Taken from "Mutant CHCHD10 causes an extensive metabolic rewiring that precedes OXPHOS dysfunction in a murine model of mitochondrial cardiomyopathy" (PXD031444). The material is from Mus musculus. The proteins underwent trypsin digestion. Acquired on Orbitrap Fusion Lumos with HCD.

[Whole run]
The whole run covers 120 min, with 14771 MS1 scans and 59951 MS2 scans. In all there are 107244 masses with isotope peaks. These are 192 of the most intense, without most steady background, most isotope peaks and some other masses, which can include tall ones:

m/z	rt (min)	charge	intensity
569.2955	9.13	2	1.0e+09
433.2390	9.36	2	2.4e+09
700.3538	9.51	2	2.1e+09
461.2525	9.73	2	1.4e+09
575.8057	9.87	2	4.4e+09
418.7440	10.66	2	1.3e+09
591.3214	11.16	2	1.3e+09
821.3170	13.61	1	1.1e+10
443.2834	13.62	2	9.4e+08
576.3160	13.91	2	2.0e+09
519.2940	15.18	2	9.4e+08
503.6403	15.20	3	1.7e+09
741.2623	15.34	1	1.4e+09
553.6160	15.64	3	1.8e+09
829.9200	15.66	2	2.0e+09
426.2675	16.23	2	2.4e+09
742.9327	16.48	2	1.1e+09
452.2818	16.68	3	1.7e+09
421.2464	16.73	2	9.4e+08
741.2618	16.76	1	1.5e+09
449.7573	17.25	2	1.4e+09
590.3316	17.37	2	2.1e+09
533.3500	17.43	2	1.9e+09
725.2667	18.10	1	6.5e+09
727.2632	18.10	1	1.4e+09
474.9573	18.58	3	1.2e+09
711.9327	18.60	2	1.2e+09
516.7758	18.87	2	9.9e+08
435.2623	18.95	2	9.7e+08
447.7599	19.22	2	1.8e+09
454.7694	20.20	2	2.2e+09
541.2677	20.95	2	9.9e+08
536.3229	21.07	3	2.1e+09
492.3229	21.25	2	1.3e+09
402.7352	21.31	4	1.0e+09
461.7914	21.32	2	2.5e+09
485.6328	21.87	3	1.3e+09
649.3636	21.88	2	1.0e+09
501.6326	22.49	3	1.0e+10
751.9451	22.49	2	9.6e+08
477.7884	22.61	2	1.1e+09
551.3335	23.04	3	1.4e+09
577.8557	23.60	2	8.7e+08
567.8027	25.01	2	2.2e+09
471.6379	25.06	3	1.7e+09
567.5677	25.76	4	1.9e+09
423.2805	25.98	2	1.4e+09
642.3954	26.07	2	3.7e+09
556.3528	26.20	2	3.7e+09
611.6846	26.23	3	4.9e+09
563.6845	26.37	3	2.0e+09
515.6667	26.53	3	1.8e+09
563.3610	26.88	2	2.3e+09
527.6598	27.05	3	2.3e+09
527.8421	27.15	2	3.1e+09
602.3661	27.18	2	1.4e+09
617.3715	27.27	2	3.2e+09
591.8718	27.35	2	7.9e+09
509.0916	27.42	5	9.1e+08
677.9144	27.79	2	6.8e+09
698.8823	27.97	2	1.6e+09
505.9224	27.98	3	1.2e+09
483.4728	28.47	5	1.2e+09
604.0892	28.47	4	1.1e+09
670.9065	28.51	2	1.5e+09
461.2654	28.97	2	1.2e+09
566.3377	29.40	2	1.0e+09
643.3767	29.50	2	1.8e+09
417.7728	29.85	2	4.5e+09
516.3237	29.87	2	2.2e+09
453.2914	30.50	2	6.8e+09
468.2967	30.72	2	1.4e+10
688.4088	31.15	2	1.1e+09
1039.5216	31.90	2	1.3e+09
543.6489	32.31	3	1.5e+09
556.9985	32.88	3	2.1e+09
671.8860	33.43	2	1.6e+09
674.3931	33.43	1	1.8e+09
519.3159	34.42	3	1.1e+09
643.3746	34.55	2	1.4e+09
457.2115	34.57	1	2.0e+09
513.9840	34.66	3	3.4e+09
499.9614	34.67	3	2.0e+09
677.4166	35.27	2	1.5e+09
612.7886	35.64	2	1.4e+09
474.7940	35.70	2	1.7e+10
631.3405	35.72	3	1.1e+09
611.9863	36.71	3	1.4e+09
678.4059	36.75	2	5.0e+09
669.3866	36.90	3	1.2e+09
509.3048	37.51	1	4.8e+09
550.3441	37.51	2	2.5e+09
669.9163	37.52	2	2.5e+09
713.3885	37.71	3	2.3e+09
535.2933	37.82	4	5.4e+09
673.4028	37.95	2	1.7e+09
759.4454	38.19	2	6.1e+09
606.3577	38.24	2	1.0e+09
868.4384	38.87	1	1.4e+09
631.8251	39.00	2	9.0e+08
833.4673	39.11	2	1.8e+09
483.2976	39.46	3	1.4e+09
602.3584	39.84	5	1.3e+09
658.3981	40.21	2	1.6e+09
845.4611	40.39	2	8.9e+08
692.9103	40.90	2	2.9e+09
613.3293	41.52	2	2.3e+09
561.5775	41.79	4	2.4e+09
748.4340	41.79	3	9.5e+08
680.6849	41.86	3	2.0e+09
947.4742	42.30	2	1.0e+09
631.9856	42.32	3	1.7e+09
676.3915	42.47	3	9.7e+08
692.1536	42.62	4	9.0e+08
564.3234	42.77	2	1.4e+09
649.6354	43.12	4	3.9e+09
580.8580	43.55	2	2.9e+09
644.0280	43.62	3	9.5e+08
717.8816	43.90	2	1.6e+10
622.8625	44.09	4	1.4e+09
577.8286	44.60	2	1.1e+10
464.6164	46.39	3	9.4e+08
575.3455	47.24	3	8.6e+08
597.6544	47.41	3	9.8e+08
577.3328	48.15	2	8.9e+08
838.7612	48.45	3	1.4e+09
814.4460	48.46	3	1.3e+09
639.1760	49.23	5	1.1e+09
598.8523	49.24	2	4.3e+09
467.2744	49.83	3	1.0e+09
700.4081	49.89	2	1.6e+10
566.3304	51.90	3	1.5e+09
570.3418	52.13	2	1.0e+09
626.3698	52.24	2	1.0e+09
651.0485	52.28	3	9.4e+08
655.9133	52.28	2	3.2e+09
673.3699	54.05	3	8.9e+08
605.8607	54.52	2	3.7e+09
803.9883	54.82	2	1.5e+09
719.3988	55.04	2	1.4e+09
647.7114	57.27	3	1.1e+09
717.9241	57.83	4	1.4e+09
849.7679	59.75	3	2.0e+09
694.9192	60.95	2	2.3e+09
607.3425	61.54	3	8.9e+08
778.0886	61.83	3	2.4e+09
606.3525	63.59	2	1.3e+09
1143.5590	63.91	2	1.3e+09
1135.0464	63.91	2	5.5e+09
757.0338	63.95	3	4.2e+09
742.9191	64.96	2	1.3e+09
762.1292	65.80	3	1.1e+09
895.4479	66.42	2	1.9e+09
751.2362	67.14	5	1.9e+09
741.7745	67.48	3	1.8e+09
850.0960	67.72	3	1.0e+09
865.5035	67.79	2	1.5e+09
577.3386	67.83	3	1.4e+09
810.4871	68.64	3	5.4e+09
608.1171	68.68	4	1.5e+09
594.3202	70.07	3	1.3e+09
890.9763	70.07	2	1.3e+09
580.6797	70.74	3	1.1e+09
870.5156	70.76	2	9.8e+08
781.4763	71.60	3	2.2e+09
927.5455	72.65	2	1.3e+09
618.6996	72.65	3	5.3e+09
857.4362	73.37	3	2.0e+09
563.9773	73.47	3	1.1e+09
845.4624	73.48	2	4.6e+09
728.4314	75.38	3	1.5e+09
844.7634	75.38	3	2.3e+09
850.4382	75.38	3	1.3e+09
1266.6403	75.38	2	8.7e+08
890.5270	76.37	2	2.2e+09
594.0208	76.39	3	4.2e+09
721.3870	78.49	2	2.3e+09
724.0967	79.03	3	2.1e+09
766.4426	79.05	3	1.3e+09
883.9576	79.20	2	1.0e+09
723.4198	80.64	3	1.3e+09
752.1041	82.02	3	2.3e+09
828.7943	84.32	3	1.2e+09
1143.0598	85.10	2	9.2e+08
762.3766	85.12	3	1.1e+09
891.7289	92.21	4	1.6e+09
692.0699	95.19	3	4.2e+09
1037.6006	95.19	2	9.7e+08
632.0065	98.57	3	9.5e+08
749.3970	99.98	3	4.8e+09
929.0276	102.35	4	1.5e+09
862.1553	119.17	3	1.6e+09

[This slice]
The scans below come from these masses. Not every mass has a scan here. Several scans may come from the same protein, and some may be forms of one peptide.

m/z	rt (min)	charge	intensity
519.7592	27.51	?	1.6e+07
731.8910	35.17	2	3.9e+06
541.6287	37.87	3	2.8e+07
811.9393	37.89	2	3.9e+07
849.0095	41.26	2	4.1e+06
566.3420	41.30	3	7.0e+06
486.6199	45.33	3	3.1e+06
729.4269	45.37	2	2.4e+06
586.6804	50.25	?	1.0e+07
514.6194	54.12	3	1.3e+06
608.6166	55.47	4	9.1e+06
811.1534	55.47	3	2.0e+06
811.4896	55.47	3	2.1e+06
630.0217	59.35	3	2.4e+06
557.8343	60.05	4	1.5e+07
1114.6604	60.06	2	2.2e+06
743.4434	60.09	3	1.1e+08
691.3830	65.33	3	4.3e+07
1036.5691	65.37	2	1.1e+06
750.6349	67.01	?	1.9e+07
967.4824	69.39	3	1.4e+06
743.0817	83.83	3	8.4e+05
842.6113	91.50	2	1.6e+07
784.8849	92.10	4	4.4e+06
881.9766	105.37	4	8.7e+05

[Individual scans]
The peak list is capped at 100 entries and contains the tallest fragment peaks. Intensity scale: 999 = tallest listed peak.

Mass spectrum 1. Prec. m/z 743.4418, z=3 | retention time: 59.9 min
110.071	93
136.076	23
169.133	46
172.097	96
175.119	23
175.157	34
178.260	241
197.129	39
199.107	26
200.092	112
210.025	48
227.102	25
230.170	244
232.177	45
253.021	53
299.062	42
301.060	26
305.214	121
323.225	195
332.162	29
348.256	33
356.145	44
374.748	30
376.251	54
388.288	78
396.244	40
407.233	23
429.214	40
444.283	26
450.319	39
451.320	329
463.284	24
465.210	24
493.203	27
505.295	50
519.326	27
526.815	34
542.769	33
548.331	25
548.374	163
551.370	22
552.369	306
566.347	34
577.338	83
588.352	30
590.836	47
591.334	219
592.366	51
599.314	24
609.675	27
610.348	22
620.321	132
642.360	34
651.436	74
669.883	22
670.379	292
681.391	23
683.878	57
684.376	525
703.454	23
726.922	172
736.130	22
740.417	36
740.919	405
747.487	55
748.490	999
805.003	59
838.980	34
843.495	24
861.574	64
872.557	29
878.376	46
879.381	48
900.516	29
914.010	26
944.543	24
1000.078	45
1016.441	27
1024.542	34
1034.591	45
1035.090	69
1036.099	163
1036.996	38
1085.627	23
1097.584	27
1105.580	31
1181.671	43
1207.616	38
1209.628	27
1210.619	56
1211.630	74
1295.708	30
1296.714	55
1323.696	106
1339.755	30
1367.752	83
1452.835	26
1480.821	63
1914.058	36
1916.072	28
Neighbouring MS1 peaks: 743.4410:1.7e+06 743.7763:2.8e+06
Matches:
  (tmtpro)-AEDK(tmtpro)EWIPVTK(tmtpro) - firm
Protein: Small ribosomal subunit protein uS5 (Rps2, P25444)
What each peak is: [(169.133, "int(PV-CO)"), (197.129, "int(PV)"), (305.214, "tag ion"), (348.256, "a(1)"), (374.748, "y(4)++"), (376.251, "b(1)"), (429.214, "int(EWI)"), (451.320, "y(1)"), (505.295, "b(2)"), (526.815, "b(4)++"), (552.369, "y(2)"), (591.334, "b(5)++"), (620.321, "b(3)"), (651.436, "y(3)"), (684.376, "b(6)++"), (740.919, "b(7)++"), (748.490, "y(4)"), (805.003, "y(8)++"), (838.980, "b(9)++"), (861.574, "y(5)"), (1181.671, "b(5)"), (1339.755, "a(6)"), (1367.752, "b(6)"), (1452.835, "a(7)"), (1480.821, "b(7)")]

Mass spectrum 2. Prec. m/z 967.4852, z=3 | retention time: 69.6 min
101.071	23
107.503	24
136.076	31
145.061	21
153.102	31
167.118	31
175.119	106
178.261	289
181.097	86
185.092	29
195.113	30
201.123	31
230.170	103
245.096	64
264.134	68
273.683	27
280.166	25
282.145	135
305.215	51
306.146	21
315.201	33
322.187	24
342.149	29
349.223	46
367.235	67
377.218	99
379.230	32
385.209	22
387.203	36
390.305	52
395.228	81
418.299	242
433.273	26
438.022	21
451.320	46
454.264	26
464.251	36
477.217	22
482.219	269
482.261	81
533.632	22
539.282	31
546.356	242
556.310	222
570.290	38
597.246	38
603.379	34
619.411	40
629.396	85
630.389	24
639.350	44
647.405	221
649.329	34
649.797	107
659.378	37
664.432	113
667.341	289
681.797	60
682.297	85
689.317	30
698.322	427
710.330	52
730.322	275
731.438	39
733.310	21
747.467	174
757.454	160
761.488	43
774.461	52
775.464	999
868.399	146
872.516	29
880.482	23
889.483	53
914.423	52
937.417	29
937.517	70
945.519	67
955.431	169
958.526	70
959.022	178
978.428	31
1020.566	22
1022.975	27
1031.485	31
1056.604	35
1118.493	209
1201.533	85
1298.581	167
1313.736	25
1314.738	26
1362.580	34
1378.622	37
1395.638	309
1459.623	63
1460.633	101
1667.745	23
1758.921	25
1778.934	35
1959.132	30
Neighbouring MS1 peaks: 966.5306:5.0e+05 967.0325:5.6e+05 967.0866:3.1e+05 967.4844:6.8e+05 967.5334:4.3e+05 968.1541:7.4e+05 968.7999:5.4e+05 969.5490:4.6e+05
Matches:
  (tmtpro)-LQTQPPSLSGQPPM(ox)YSGTLDC(cam)FR - firm
Protein: Mitochondrial carnitine/acylcarnitine carrier protein (Slc25a20, Q9Z2Z6)
What each peak is: [(101.071, "Q immonium"), (136.076, "Y immonium"), (145.061, "int(SG)"), (167.118, "int(PP-CO)"), (175.119, "y(1)"), (185.092, "int(PS)"), (195.113, "int(PP)"), (201.123, "int(SL)"), (245.096, "int(PM(ox))"), (264.134, "int(PPS-H2O)"), (282.145, "int(PPS)"), (305.215, "tag ion"), (322.187, "y(2)"), (342.149, "int(PPM(ox))"), (385.209, "int(PSLS)"), (390.305, "a(1)"), (395.228, "int(PPSL)"), (418.299, "b(1)"), (482.219, "y(3)"), (482.261, "int(PPSLS)"), (539.282, "int(PPSLSG)"), (546.356, "b(2)"), (570.290, "int(PSLSGQ)"), (597.246, "y(4)"), (619.411, "a(3)"), (629.396, "b(3)-H2O"), (647.405, "b(3)"), (649.797, "y(11)-CH4SO++"), (681.797, "y(11)++"), (682.297, "y(11)++ iso1"), (698.322, "y(12)-CH4SO++"), (710.330, "y(5)"), (730.322, "y(12)++"), (747.467, "a(4)"), (757.454, "b(4)-H2O"), (775.464, "b(4)"), (868.399, "y(7)"), (872.516, "b(5)"), (937.417, "y(8)-H2O"), (955.431, "y(8)"), (1056.604, "b(7)"), (1118.493, "y(9)"), (1201.533, "y(10)-CH4SO"), (1298.581, "y(11)-CH4SO"), (1313.736, "b(10)"), (1314.738, "b(10) iso1"), (1362.580, "y(11)"), (1395.638, "y(12)-CH4SO"), (1459.623, "y(12)"), (1460.633, "y(12) iso1"), (1667.745, "y(15)-CH4SO")]

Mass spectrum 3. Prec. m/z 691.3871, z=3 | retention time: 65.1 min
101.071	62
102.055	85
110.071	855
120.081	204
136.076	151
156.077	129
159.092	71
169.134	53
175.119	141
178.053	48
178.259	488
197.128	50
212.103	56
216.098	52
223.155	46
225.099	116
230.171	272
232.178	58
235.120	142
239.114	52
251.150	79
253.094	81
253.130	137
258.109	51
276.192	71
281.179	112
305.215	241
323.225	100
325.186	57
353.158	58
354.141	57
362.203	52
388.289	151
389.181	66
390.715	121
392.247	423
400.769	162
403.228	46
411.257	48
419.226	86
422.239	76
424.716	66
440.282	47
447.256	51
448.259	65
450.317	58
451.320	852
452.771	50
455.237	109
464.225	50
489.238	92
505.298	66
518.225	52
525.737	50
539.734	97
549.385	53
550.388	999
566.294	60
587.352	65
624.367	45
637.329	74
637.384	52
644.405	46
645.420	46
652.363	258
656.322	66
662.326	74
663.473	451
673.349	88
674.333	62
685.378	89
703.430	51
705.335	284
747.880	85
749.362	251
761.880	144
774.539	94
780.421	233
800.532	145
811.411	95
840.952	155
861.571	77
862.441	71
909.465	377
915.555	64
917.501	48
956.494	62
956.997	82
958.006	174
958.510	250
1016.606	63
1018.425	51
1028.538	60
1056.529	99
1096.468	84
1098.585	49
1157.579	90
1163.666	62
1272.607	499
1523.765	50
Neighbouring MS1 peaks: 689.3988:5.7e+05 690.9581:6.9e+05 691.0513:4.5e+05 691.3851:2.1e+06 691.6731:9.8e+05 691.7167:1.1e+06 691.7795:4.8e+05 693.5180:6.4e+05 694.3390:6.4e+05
Matches:
  (tmtpro)-SPYQEFTDHLVK(tmtpro) - good
Protein: Small ribosomal subunit protein uS5 (Rps2, P25444)
What each peak is: [(101.071, "Q immonium"), (102.055, "E immonium"), (110.071, "H immonium"), (120.081, "F immonium"), (136.076, "Y immonium"), (223.155, "int(HL-CO)"), (225.099, "int(DH-CO)"), (251.150, "int(HL)"), (253.094, "int(DH)"), (258.109, "int(QE)"), (305.215, "tag ion"), (354.141, "int(TDH)"), (389.181, "int(PYQ)"), (392.247, "b(1)"), (400.769, "y(4)++"), (451.320, "y(1)"), (518.225, "int(PYQE)"), (550.388, "y(2)"), (624.367, "a(3)"), (652.363, "b(3)"), (663.473, "y(3)"), (685.378, "precursor-H2O+++"), (705.335, "b(9)++"), (761.880, "b(10)++"), (780.421, "b(4)"), (800.532, "y(4)"), (811.411, "b(11)++"), (840.952, "y(11)++"), (909.465, "b(5)"), (915.555, "y(5)"), (1016.606, "y(6)"), (1028.538, "a(6)"), (1056.529, "b(6)"), (1157.579, "b(7)"), (1163.666, "y(7)"), (1272.607, "b(8)")]

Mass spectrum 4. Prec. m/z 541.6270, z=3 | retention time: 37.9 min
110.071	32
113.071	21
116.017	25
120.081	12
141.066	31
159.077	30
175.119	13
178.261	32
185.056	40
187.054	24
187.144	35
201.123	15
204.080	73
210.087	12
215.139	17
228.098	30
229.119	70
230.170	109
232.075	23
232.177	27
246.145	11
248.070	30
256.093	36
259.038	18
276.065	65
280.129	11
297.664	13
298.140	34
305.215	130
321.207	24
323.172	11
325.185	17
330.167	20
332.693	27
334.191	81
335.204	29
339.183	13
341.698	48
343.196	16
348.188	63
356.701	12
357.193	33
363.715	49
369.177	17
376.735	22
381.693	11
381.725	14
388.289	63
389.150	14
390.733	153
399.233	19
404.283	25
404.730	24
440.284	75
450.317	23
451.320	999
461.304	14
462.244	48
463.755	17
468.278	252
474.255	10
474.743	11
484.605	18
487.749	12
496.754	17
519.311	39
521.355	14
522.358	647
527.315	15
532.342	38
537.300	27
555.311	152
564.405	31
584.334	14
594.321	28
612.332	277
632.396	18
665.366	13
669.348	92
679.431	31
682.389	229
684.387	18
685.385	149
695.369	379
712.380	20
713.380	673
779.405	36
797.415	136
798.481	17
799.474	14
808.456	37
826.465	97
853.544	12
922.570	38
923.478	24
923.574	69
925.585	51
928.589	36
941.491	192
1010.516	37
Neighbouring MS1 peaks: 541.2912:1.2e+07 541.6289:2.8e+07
Matches:
  (tmtpro)-YSGTLDC(cam)AK(tmtpro) - firm
Protein: Mitochondrial carnitine/acylcarnitine carrier protein (Slc25a20, Q9Z2Z6)
What each peak is: [(141.066, "int(GT-H2O)"), (159.077, "int(GT)"), (187.144, "int(TL-CO)"), (201.123, "int(LD-CO)"), (204.080, "int(C(cam)A-CO)"), (215.139, "int(TL)"), (229.119, "int(LD)"), (232.075, "int(C(cam)A)"), (248.070, "int(DC(cam)-CO)"), (276.065, "int(DC(cam))"), (305.215, "tag ion"), (330.167, "int(TLD)"), (341.698, "y(3)++"), (389.150, "int(LDC(cam))"), (440.284, "a(1)"), (451.320, "y(1)"), (468.278, "b(1)"), (522.358, "y(2)"), (527.315, "a(2)"), (537.300, "b(2)-H2O"), (555.311, "b(2)"), (584.334, "a(3)"), (594.321, "b(3)-H2O"), (612.332, "b(3)"), (665.366, "y(3)-NH3"), (682.389, "y(3)"), (685.385, "a(4)"), (695.369, "b(4)-H2O"), (713.380, "b(4)"), (779.405, "y(4)-H2O"), (797.415, "y(4)"), (808.456, "b(5)-H2O"), (826.465, "b(5)"), (923.478, "b(6)-H2O"), (941.491, "b(6)")]

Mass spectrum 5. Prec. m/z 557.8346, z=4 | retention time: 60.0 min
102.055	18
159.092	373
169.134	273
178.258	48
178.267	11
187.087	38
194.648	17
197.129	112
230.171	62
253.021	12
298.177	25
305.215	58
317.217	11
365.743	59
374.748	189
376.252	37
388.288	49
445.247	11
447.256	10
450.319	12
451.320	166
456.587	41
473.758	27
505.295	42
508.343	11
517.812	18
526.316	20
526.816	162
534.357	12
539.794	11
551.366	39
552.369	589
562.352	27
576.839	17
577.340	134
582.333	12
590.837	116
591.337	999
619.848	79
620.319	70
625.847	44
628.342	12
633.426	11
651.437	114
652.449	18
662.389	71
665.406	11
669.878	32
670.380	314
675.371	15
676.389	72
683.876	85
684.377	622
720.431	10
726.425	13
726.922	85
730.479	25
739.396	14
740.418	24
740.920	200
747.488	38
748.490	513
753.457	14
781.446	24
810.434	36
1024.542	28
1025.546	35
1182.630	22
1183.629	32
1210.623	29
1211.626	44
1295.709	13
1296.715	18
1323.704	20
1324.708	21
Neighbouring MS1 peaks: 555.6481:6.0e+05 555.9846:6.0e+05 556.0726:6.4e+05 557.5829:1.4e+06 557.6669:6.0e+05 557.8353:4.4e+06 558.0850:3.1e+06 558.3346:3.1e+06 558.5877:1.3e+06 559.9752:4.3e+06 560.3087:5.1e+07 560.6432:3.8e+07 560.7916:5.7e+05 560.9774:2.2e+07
Same neutral mass as scan 1, at another charge and at about the same time. Recurring here: that scan's b(5)++, b(6)++, b(7)++, y(1), y(2), y(3), y(4) and y(4)++.
Matches:
  (tmtpro)-AEDK(tmtpro)EWIPVTK(tmtpro) - firm
Protein: Small ribosomal subunit protein uS5 (Rps2, P25444)
What each peak is: [(102.055, "E immonium"), (159.092, "W immonium"), (169.134, "int(PV-CO)"), (197.129, "int(PV)"), (298.177, "int(PVT)"), (305.215, "tag ion"), (317.217, "y(3)-H2O++"), (365.743, "y(4)-H2O++"), (374.748, "y(4)++"), (376.252, "b(1)"), (451.320, "y(1)"), (505.295, "b(2)"), (517.812, "b(4)-H2O++"), (526.816, "b(4)++"), (534.357, "y(2)-H2O"), (552.369, "y(2)"), (562.352, "int(K(tmtpro)E)"), (582.333, "b(5)-H2O++"), (591.337, "b(5)++"), (620.319, "b(3)"), (633.426, "y(3)-H2O"), (651.437, "y(3)"), (675.371, "b(6)-H2O++"), (684.377, "b(6)++"), (730.479, "y(4)-H2O"), (740.920, "b(7)++"), (748.490, "y(4)")]

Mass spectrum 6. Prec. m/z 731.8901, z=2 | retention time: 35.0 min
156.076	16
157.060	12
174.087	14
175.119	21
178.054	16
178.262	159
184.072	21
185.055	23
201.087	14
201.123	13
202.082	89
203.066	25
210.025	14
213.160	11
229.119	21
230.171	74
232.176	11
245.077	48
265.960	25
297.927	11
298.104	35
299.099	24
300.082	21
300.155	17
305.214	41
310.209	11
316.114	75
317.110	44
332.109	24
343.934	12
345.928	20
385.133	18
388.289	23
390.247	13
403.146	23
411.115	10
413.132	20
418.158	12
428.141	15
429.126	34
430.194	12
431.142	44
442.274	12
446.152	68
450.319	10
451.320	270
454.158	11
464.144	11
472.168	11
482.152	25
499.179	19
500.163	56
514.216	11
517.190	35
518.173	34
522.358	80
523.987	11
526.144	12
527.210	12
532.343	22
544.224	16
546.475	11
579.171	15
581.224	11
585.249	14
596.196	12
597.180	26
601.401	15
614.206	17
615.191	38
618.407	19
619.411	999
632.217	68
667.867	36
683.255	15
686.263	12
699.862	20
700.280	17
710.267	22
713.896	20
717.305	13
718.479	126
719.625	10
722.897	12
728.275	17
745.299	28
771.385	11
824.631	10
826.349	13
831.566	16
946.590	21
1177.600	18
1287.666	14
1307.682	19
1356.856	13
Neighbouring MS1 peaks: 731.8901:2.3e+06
Matches:
  NSDEADLVPAK(tmtpro) - firm
Protein: Chromobox protein homolog 1 (Cbx1, P83917)
What each peak is: [(174.087, "a(2)"), (184.072, "b(2)-H2O"), (185.055, "b(2)-NH3"), (201.087, "int(EA)"), (201.123, "int(DL-CO)"), (202.082, "b(2)"), (203.066, "int(SD)"), (213.160, "int(LV)"), (229.119, "int(DL)"), (245.077, "int(DE)"), (298.104, "int(DEA-H2O)"), (299.099, "b(3)-H2O"), (300.082, "b(3)-NH3"), (300.155, "int(ADL)"), (305.214, "tag ion"), (316.114, "int(DEA)"), (317.110, "b(3)"), (332.109, "int(SDE)"), (403.146, "int(SDEA)"), (418.158, "a(4)"), (428.141, "b(4)-H2O"), (429.126, "b(4)-NH3"), (431.142, "int(DEAD)"), (446.152, "b(4)"), (451.320, "y(1)"), (499.179, "b(5)-H2O"), (500.163, "b(5)-NH3"), (517.190, "b(5)"), (522.358, "y(2)"), (601.401, "y(3)-H2O"), (614.206, "b(6)-H2O"), (615.191, "b(6)-NH3"), (619.411, "y(3)"), (632.217, "b(6)"), (717.305, "a(7)"), (718.479, "y(4)"), (728.275, "b(7)-NH3"), (745.299, "b(7)"), (831.566, "y(5)"), (946.590, "y(6)")]

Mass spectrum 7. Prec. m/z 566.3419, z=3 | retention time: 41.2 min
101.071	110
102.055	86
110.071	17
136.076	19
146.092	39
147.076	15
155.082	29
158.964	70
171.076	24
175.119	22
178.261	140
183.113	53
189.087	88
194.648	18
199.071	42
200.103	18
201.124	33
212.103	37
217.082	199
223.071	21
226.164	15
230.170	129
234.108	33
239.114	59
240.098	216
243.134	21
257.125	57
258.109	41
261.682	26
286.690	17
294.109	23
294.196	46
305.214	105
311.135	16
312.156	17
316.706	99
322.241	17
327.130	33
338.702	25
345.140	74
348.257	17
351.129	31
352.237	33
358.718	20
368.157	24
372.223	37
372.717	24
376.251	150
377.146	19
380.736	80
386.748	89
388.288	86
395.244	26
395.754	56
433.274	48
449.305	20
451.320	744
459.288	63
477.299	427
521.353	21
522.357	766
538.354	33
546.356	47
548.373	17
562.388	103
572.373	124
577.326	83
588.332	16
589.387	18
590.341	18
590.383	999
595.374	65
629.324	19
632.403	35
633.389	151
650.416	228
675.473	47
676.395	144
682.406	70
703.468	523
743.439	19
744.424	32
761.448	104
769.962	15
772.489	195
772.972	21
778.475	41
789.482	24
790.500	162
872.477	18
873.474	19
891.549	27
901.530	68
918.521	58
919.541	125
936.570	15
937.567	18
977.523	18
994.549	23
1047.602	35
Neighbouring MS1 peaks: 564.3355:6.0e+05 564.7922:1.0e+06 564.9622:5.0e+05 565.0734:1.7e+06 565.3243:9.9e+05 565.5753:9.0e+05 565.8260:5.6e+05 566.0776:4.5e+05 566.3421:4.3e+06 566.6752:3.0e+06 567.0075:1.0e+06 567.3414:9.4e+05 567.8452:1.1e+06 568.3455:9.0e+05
Matches:
  (tmtpro)-ATIISEQQAK(tmtpro) - firm
Protein: Signal transducer and activator of transcription 5A (Stat5a, P42230) (or a close relative)
What each peak is: [(101.071, "Q immonium"), (102.055, "E immonium"), (183.113, "int(IS-H2O)"), (189.087, "int(SE-CO)"), (199.071, "int(SE-H2O)"), (200.103, "int(QA)"), (201.124, "int(IS)"), (217.082, "int(SE)"), (226.164, "y(1)++"), (240.098, "int(EQ-H2O)"), (257.125, "int(QQ)"), (258.109, "int(EQ)"), (261.682, "y(2)++"), (305.214, "tag ion"), (327.130, "int(SEQ-H2O)"), (345.140, "int(SEQ)"), (348.257, "a(1)"), (376.251, "b(1)"), (449.305, "a(2)"), (451.320, "y(1)"), (459.288, "b(2)-H2O"), (477.299, "b(2)"), (522.357, "y(2)"), (562.388, "a(3)"), (572.373, "b(3)-H2O"), (590.383, "b(3)"), (632.403, "y(3)-H2O"), (633.389, "y(3)-NH3"), (650.416, "y(3)"), (675.473, "a(4)"), (703.468, "b(4)"), (761.448, "y(4)-NH3"), (772.489, "b(5)-H2O"), (778.475, "y(4)"), (790.500, "b(5)"), (891.549, "a(6)"), (901.530, "b(6)-H2O"), (919.541, "b(6)"), (977.523, "y(6)-NH3"), (994.549, "y(6)"), (1047.602, "b(7)")]

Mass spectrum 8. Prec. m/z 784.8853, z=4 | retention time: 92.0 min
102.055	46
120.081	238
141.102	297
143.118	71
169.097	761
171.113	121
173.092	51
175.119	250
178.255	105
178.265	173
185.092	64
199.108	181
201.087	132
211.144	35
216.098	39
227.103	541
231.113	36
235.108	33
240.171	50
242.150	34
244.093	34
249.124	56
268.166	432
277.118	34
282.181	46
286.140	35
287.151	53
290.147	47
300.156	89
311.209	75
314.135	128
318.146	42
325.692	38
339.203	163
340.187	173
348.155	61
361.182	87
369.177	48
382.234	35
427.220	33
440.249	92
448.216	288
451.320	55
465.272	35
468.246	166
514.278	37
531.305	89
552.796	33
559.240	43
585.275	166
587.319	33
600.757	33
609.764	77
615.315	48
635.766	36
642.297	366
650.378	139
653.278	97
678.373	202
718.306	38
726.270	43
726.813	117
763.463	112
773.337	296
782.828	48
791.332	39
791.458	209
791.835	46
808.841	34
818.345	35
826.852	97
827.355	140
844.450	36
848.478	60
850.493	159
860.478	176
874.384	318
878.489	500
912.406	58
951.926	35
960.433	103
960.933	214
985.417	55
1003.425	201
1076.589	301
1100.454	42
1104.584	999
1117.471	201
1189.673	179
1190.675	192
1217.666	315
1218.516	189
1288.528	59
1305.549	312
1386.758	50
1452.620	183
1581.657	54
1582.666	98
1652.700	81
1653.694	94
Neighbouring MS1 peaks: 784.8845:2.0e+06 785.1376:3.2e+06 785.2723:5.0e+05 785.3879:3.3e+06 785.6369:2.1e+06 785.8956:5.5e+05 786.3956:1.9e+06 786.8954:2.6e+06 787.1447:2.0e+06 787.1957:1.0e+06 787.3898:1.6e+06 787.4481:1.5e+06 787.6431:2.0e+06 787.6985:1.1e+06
Matches: not identified
Several fragments fit a peptide of similar m/z: (tmtpro)-LNFLSPELPAVAEFSTNETMGHSADR (4+), giving y(1) 175.119, y(2) 290.147, y(3) 361.182, y(4) 448.216, y(5) 585.275, y(6) 642.297, y(7) 773.337, y(8) 874.384, y(9) 1003.425, y(10) 1117.471, y(11) 1218.516, y(12) 1305.549, y(13) 1452.620, y(14) 1581.657, y(15) 1652.700

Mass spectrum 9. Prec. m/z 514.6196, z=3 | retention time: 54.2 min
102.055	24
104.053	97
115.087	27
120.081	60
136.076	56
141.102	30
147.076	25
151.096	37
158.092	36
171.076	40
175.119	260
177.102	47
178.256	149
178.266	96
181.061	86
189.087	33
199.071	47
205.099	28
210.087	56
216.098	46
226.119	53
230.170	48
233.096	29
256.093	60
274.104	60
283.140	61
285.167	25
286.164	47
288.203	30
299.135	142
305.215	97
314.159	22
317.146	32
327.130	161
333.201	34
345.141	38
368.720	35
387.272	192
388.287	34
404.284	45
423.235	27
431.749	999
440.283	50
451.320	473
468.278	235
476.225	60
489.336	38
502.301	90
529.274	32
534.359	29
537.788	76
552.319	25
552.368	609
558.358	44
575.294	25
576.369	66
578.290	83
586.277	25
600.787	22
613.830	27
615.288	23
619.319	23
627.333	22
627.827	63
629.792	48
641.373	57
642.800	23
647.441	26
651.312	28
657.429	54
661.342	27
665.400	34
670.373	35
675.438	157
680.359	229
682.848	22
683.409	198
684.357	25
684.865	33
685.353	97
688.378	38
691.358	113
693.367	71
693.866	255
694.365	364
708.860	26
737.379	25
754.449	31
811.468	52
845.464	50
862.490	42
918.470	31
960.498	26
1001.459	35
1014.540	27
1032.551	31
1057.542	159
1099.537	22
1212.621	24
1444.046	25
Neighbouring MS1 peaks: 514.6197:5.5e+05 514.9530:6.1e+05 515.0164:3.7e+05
Matches:
  (tmtpro)-YPN(deam)GFRDVLR - firm
Protein: Mitochondrial carnitine/acylcarnitine carrier protein (Slc25a20, Q9Z2Z6)
What each peak is: [(120.081, "F immonium"), (136.076, "Y immonium"), (158.092, "y(1)-NH3"), (175.119, "y(1)"), (288.203, "y(2)"), (305.215, "tag ion"), (387.272, "y(3)"), (423.235, "y(7)-NH3++"), (431.749, "y(7)++"), (440.283, "a(1)"), (468.278, "b(1)"), (476.225, "int(N(deam)GFR)"), (502.301, "y(4)"), (529.274, "y(9)-NH3++"), (537.788, "y(9)++"), (578.290, "b(7)++"), (627.827, "b(8)++"), (641.373, "y(5)-NH3"), (680.359, "b(3)"), (737.379, "b(4)"), (845.464, "y(7)-NH3"), (862.490, "y(7)"), (960.498, "y(8)-NH3"), (1057.542, "y(9)-NH3")]

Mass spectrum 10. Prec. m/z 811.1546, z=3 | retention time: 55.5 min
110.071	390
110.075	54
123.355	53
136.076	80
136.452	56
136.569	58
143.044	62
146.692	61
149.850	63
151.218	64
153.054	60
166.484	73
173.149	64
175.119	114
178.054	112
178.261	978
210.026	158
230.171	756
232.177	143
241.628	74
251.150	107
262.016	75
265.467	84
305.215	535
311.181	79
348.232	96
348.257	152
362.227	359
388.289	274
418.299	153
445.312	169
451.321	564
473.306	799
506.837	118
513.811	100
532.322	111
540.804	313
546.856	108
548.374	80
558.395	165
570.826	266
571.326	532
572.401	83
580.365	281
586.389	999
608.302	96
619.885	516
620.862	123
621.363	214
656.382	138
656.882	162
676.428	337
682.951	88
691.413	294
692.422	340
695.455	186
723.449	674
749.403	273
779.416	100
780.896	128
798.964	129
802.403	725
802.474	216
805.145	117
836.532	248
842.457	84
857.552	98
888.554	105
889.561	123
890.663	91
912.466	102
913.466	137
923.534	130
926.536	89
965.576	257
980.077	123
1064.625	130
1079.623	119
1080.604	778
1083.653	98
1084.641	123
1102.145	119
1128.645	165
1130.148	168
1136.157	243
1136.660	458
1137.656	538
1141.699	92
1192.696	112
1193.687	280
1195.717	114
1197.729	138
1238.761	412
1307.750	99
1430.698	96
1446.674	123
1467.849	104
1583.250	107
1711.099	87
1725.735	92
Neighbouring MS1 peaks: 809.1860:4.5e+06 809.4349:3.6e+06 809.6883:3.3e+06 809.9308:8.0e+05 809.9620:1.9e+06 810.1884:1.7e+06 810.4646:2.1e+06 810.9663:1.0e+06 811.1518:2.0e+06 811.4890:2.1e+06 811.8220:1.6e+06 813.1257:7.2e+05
Matches:
  (tmtpro)-PALHIEDLPEK(tmtpro)EK(tmtpro) - firm
Protein: Guanine nucleotide-binding protein G(I)/G(S)/G(O) subunit gamma-11 (Gng11, P61953)
What each peak is: [(110.071, "H immonium"), (305.215, "tag ion"), (362.227, "b(4)++"), (445.312, "a(2)"), (451.321, "y(1)"), (473.306, "b(2)"), (506.837, "y(3)++"), (540.804, "b(7)++"), (558.395, "a(3)"), (580.365, "y(2)"), (586.389, "b(3)"), (619.885, "y(5)++"), (676.428, "y(6)++"), (695.455, "a(4)"), (723.449, "b(4)"), (805.145, "precursor-H2O+++"), (836.532, "b(5)"), (923.534, "y(10)++"), (965.576, "b(6)"), (980.077, "y(11)++"), (1080.604, "b(7)"), (1141.699, "y(4)"), (1193.687, "b(8)"), (1238.761, "y(5)")]

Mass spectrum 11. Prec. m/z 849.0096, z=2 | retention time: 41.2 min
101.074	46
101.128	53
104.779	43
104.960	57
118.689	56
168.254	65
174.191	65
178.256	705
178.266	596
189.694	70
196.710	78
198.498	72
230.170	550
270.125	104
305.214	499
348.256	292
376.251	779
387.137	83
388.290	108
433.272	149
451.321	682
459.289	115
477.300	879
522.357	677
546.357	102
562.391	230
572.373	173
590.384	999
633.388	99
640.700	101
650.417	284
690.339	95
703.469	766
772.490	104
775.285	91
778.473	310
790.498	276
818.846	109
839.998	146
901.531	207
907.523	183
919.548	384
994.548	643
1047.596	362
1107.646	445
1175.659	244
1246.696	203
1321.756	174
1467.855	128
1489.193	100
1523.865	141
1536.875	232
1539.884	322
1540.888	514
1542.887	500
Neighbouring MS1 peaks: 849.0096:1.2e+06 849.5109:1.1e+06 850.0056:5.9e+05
The same neutral mass as scan 7, in a different charge state and at about the same time. Shared peaks include scan 7's b(5), b(6), b(7), y(1), y(2), y(3), y(4) and y(6).
Matches:
  (tmtpro)-ATIISEQQAK(tmtpro) - firm
Protein: Signal transducer and activator of transcription 5A (Stat5a, P42230) (or a close relative)
What each peak is: [(305.214, "tag ion"), (348.256, "a(1)"), (376.251, "b(1)"), (451.321, "y(1)"), (459.289, "b(2)-H2O"), (477.300, "b(2)"), (522.357, "y(2)"), (562.391, "a(3)"), (572.373, "b(3)-H2O"), (590.384, "b(3)"), (633.388, "y(3)-NH3"), (650.417, "y(3)"), (703.469, "b(4)"), (772.490, "b(5)-H2O"), (778.473, "y(4)"), (790.498, "b(5)"), (839.998, "precursor-H2O++"), (901.531, "b(6)-H2O"), (907.523, "y(5)"), (919.548, "b(6)"), (994.548, "y(6)"), (1047.596, "b(7)"), (1107.646, "y(7)"), (1175.659, "b(8)"), (1246.696, "b(9)"), (1321.756, "y(9)")]

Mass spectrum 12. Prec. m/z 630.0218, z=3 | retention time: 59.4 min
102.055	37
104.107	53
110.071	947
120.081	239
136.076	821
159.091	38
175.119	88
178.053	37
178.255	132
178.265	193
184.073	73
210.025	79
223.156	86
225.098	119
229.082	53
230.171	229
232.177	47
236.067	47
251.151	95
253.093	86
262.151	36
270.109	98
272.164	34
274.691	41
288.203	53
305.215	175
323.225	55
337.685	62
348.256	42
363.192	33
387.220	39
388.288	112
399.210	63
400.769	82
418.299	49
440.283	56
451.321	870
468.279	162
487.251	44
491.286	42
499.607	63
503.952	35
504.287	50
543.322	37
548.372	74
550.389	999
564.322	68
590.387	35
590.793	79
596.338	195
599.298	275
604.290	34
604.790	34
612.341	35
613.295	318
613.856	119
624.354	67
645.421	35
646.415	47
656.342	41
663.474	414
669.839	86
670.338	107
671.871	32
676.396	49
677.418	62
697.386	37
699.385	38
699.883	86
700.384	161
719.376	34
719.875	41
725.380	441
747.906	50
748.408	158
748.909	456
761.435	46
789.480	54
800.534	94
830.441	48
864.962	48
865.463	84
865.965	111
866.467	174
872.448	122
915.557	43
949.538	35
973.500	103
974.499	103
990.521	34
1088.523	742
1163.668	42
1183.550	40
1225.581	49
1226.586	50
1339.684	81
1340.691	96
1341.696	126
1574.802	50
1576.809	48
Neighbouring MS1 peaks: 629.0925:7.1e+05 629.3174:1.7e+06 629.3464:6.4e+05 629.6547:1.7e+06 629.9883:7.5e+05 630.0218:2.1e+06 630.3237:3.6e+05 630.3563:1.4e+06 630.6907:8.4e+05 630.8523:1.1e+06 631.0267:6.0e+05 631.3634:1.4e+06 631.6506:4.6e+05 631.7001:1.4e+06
Compared with scan 3, this peptide measures about 184.10 Da lighter. Shared peaks include scan 3's y(1), y(2), y(3), y(4), y(4)++, y(5) and y(7). Shifted by that mass: scan 3's b(3) to 468.279 (b(1) here), b(4) to 596.338 (b(2) here), b(5) to 725.380 (b(3) here), b(6) to 872.448 (b(4) here), b(7) to 973.500 (b(5) here).
Matches:
  (tmtpro)-YQEFTDHLVK(tmtpro) - firm
Protein: Small ribosomal subunit protein uS5 (Rps2, P25444)
What each peak is: [(102.055, "E immonium"), (110.071, "H immonium"), (120.081, "F immonium"), (136.076, "Y immonium"), (223.156, "int(HL-CO)"), (225.098, "int(DH-CO)"), (251.151, "int(HL)"), (253.093, "int(DH)"), (305.215, "tag ion"), (400.769, "y(4)++"), (440.283, "a(1)"), (451.321, "y(1)"), (468.279, "b(1)"), (550.389, "y(2)"), (596.338, "b(2)"), (604.290, "b(7)-H2O++"), (604.790, "b(7)-H2O++ iso1"), (613.295, "b(7)++"), (663.474, "y(3)"), (669.839, "b(8)++"), (670.338, "b(8)++ iso1"), (697.386, "a(3)"), (719.376, "b(9)++"), (719.875, "b(9)++ iso1"), (725.380, "b(3)"), (800.534, "y(4)"), (872.448, "b(4)"), (915.557, "y(5)"), (973.500, "b(5)"), (974.499, "b(5) iso1"), (1088.523, "b(6)"), (1163.668, "y(7)"), (1225.581, "b(7)"), (1226.586, "b(7) iso1")]

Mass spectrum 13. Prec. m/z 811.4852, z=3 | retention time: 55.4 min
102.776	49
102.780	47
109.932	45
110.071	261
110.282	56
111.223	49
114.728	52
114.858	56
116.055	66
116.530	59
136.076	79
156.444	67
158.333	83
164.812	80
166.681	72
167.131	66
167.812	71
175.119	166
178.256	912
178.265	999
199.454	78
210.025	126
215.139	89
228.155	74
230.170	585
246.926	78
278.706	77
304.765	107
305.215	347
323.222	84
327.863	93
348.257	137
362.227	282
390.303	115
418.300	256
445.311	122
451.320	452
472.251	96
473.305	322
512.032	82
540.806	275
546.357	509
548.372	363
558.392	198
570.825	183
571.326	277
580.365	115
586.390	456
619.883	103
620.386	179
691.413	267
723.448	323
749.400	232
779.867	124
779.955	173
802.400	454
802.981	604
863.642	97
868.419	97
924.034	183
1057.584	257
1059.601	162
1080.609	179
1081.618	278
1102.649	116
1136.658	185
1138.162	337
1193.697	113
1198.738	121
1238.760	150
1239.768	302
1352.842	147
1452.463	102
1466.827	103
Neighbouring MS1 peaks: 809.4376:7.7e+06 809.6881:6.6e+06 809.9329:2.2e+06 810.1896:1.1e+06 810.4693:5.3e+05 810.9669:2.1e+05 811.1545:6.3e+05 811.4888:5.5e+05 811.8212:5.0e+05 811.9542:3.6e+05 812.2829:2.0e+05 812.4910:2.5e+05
Matches:
  (tmtpro)-PALHIEDLPEK(tmtpro)EK(tmtpro) as its M+1 isotope - firm
Protein: Guanine nucleotide-binding protein G(I)/G(S)/G(O) subunit gamma-11 (Gng11, P61953)
What each peak is: [(110.071, "H immonium"), (305.215, "tag ion"), (362.227, "b(4)++"), (445.311, "a(2)"), (451.320, "y(1)"), (473.305, "b(2)"), (540.806, "b(7)++"), (558.392, "a(3)"), (580.365, "y(2)"), (586.390, "b(3)"), (619.883, "y(5)++"), (620.386, "y(5)++ iso1"), (723.448, "b(4)"), (1080.609, "b(7)"), (1081.618, "b(7) iso1"), (1193.697, "b(8)"), (1238.760, "y(5)"), (1239.768, "y(5) iso1")]

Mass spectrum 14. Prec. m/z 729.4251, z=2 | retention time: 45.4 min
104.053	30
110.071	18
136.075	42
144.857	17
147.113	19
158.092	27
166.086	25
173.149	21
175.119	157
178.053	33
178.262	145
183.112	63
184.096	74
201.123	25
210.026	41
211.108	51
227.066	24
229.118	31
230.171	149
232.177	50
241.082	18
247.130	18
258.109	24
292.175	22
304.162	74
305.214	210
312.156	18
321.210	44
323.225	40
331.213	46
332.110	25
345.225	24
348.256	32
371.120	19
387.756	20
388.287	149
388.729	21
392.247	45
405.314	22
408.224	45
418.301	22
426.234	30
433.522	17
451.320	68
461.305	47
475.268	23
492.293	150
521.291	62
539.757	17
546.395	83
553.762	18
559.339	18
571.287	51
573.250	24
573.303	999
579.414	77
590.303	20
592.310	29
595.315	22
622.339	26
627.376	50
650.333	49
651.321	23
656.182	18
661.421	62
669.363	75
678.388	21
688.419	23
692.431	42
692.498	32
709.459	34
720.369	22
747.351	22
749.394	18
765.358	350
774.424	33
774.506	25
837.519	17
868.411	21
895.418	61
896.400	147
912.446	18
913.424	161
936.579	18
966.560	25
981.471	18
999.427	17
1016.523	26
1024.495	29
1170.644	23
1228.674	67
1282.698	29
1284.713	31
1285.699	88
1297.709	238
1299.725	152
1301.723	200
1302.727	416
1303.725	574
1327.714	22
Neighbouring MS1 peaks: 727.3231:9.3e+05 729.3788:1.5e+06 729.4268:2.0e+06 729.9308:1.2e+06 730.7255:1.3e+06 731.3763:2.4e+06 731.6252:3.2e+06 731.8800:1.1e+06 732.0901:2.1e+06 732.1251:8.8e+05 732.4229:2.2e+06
Matches:
  K(tmtpro)LYQEFGIR - good
Protein: Mitochondrial carnitine/acylcarnitine carrier protein (Slc25a20, Q9Z2Z6)
What each peak is: [(136.075, "Y immonium"), (158.092, "y(1)-NH3"), (175.119, "y(1)"), (305.214, "tag ion"), (345.225, "y(3)"), (405.314, "a(1)"), (475.268, "y(4)-NH3"), (492.293, "y(4)"), (546.395, "b(2)"), (692.431, "b(3)-NH3"), (709.459, "b(3)"), (749.394, "y(6)"), (837.519, "b(4)"), (912.446, "y(7)"), (966.560, "b(5)"), (1170.644, "b(7)")]

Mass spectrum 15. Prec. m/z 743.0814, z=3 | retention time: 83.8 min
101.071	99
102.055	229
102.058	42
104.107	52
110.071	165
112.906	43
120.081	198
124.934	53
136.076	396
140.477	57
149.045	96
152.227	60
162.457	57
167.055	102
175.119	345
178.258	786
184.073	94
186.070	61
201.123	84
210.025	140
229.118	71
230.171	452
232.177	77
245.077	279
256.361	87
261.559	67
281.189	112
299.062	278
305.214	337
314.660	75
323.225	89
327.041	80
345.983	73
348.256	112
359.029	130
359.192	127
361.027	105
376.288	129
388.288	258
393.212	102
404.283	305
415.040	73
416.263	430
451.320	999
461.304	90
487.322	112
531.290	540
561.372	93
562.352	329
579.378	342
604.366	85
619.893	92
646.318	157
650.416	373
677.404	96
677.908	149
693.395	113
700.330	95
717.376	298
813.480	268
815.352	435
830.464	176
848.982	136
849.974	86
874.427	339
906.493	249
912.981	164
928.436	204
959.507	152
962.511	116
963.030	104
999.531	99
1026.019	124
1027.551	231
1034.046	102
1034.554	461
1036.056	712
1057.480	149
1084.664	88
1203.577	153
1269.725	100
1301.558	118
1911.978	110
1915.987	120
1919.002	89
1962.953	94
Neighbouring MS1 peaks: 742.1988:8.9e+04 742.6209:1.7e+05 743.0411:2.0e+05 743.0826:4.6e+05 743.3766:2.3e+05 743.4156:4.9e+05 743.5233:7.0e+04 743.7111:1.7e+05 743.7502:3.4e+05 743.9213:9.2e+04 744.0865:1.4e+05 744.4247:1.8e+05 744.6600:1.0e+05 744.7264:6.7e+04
Matches:
  (tmtpro)-VTGMLK(tmtpro)DVEDDLQR - firm
Protein: N-alpha-acetyltransferase 35, NatC auxiliary subunit (Naa35, Q6PHQ8)
What each peak is: [(101.071, "Q immonium"), (102.055, "E immonium"), (175.119, "y(1)"), (305.214, "tag ion"), (314.660, "y(5)-H2O++"), (376.288, "a(1)"), (404.283, "b(1)"), (416.263, "y(3)"), (487.322, "b(2)-H2O"), (531.290, "y(4)"), (562.352, "b(3)"), (619.893, "b(6)++"), (646.318, "y(5)"), (677.404, "b(7)++"), (677.908, "b(7)++ iso1"), (693.395, "b(4)"), (848.982, "b(10)++"), (874.427, "y(7)"), (906.493, "b(11)++"), (963.030, "b(12)++")]

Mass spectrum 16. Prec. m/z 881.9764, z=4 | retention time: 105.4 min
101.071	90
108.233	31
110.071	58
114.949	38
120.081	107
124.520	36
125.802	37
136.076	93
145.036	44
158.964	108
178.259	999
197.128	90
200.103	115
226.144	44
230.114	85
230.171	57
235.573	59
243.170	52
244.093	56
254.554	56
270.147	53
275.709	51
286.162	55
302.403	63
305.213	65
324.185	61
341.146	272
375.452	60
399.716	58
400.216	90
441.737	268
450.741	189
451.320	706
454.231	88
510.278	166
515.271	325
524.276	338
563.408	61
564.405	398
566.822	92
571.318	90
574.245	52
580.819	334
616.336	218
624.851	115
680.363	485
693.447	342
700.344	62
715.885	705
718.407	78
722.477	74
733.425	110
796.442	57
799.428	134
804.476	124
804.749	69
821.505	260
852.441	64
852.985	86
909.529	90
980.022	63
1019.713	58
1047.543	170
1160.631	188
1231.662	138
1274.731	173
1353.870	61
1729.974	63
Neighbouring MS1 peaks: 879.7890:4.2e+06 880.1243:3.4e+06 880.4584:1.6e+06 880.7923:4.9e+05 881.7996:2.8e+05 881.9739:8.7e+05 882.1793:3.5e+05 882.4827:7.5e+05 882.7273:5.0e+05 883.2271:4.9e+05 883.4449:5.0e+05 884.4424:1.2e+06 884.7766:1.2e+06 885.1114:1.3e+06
Matches:
  (tmtpro)-HELDTFLAQAVSTQLYEPDQLQELK(tmtpro) - firm
Protein: Constitutive coactivator of PPAR-gamma-like protein 2 (Fam120c, Q8C3F2)
What each peak is: [(101.071, "Q immonium"), (110.071, "H immonium"), (120.081, "F immonium"), (136.076, "Y immonium"), (200.103, "int(AQ)"), (230.114, "int(TQ)"), (244.093, "int(DQ)"), (286.162, "b(2)++"), (305.213, "tag ion"), (341.146, "int(PDQ)"), (400.216, "b(4)++"), (441.737, "b(5)-H2O++"), (450.741, "b(5)++"), (451.320, "y(1)"), (454.231, "int(PDQL)"), (515.271, "b(6)-H2O++"), (524.276, "b(6)++"), (564.405, "y(2)"), (571.318, "b(2)"), (580.819, "b(7)++"), (616.336, "b(8)++"), (680.363, "b(9)++"), (693.447, "y(3)"), (715.885, "b(10)++"), (799.428, "b(4)"), (804.476, "y(4)-NH3"), (821.505, "y(4)"), (980.022, "b(15)++"), (1047.543, "b(6)"), (1160.631, "b(7)"), (1231.662, "b(8)"), (1274.731, "y(8)")]

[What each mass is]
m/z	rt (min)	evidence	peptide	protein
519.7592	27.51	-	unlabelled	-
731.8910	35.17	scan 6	NSDEADLVPAK(tmtpro)	Cbx1
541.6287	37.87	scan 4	(tmtpro)-YSGTLDC(cam)AK(tmtpro)	Slc25a20
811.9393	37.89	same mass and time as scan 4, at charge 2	(tmtpro)-YSGTLDC(cam)AK(tmtpro)	Slc25a20
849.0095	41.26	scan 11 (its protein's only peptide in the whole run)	(tmtpro)-ATIISEQQAK(tmtpro)	Stat5a (or a close relative) (rests on one peptide)
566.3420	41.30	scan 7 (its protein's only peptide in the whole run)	(tmtpro)-ATIISEQQAK(tmtpro)	Stat5a (or a close relative) (rests on one peptide)
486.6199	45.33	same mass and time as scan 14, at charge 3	K(tmtpro)LYQEFGIR	Slc25a20
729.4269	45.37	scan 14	K(tmtpro)LYQEFGIR	Slc25a20
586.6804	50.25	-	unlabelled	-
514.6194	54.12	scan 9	(tmtpro)-YPN(deam)GFRDVLR	Slc25a20
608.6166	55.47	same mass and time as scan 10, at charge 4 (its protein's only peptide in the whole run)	(tmtpro)-PALHIEDLPEK(tmtpro)EK(tmtpro)	Gng11 (rests on one peptide)
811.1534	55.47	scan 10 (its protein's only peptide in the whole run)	(tmtpro)-PALHIEDLPEK(tmtpro)EK(tmtpro)	Gng11 (rests on one peptide)
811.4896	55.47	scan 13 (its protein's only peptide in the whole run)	(tmtpro)-PALHIEDLPEK(tmtpro)EK(tmtpro) as its M+1 isotope	Gng11 (rests on one peptide)
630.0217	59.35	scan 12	(tmtpro)-YQEFTDHLVK(tmtpro)	Rps2
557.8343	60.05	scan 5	(tmtpro)-AEDK(tmtpro)EWIPVTK(tmtpro)	Rps2
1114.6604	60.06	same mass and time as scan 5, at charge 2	(tmtpro)-AEDK(tmtpro)EWIPVTK(tmtpro)	Rps2
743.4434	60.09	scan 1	(tmtpro)-AEDK(tmtpro)EWIPVTK(tmtpro)	Rps2
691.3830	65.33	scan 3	(tmtpro)-SPYQEFTDHLVK(tmtpro)	Rps2
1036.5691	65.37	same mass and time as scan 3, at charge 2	(tmtpro)-SPYQEFTDHLVK(tmtpro)	Rps2
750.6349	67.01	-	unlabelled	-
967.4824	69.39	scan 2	(tmtpro)-LQTQPPSLSGQPPM(ox)YSGTLDC(cam)FR	Slc25a20
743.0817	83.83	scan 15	(tmtpro)-VTGMLK(tmtpro)DVEDDLQR	Naa35
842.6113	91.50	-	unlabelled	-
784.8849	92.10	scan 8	unlabelled	-
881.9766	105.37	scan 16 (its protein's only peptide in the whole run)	(tmtpro)-HELDTFLAQAVSTQLYEPDQLQELK(tmtpro)	Fam120c (rests on one peptide)

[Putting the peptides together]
- Scans 1, 3, 5 and 12: 3 peptides of Small ribosomal subunit protein uS5 (Rps2, P25444). These scans cover residues 55-65 and 264-275 of its 293 residues.
- Scans 2, 4, 9 and 14: 4 peptides of Mitochondrial carnitine/acylcarnitine carrier protein (Slc25a20, Q9Z2Z6). These scans cover residues 38-60, 149-166 and 245-254 of its 301 residues.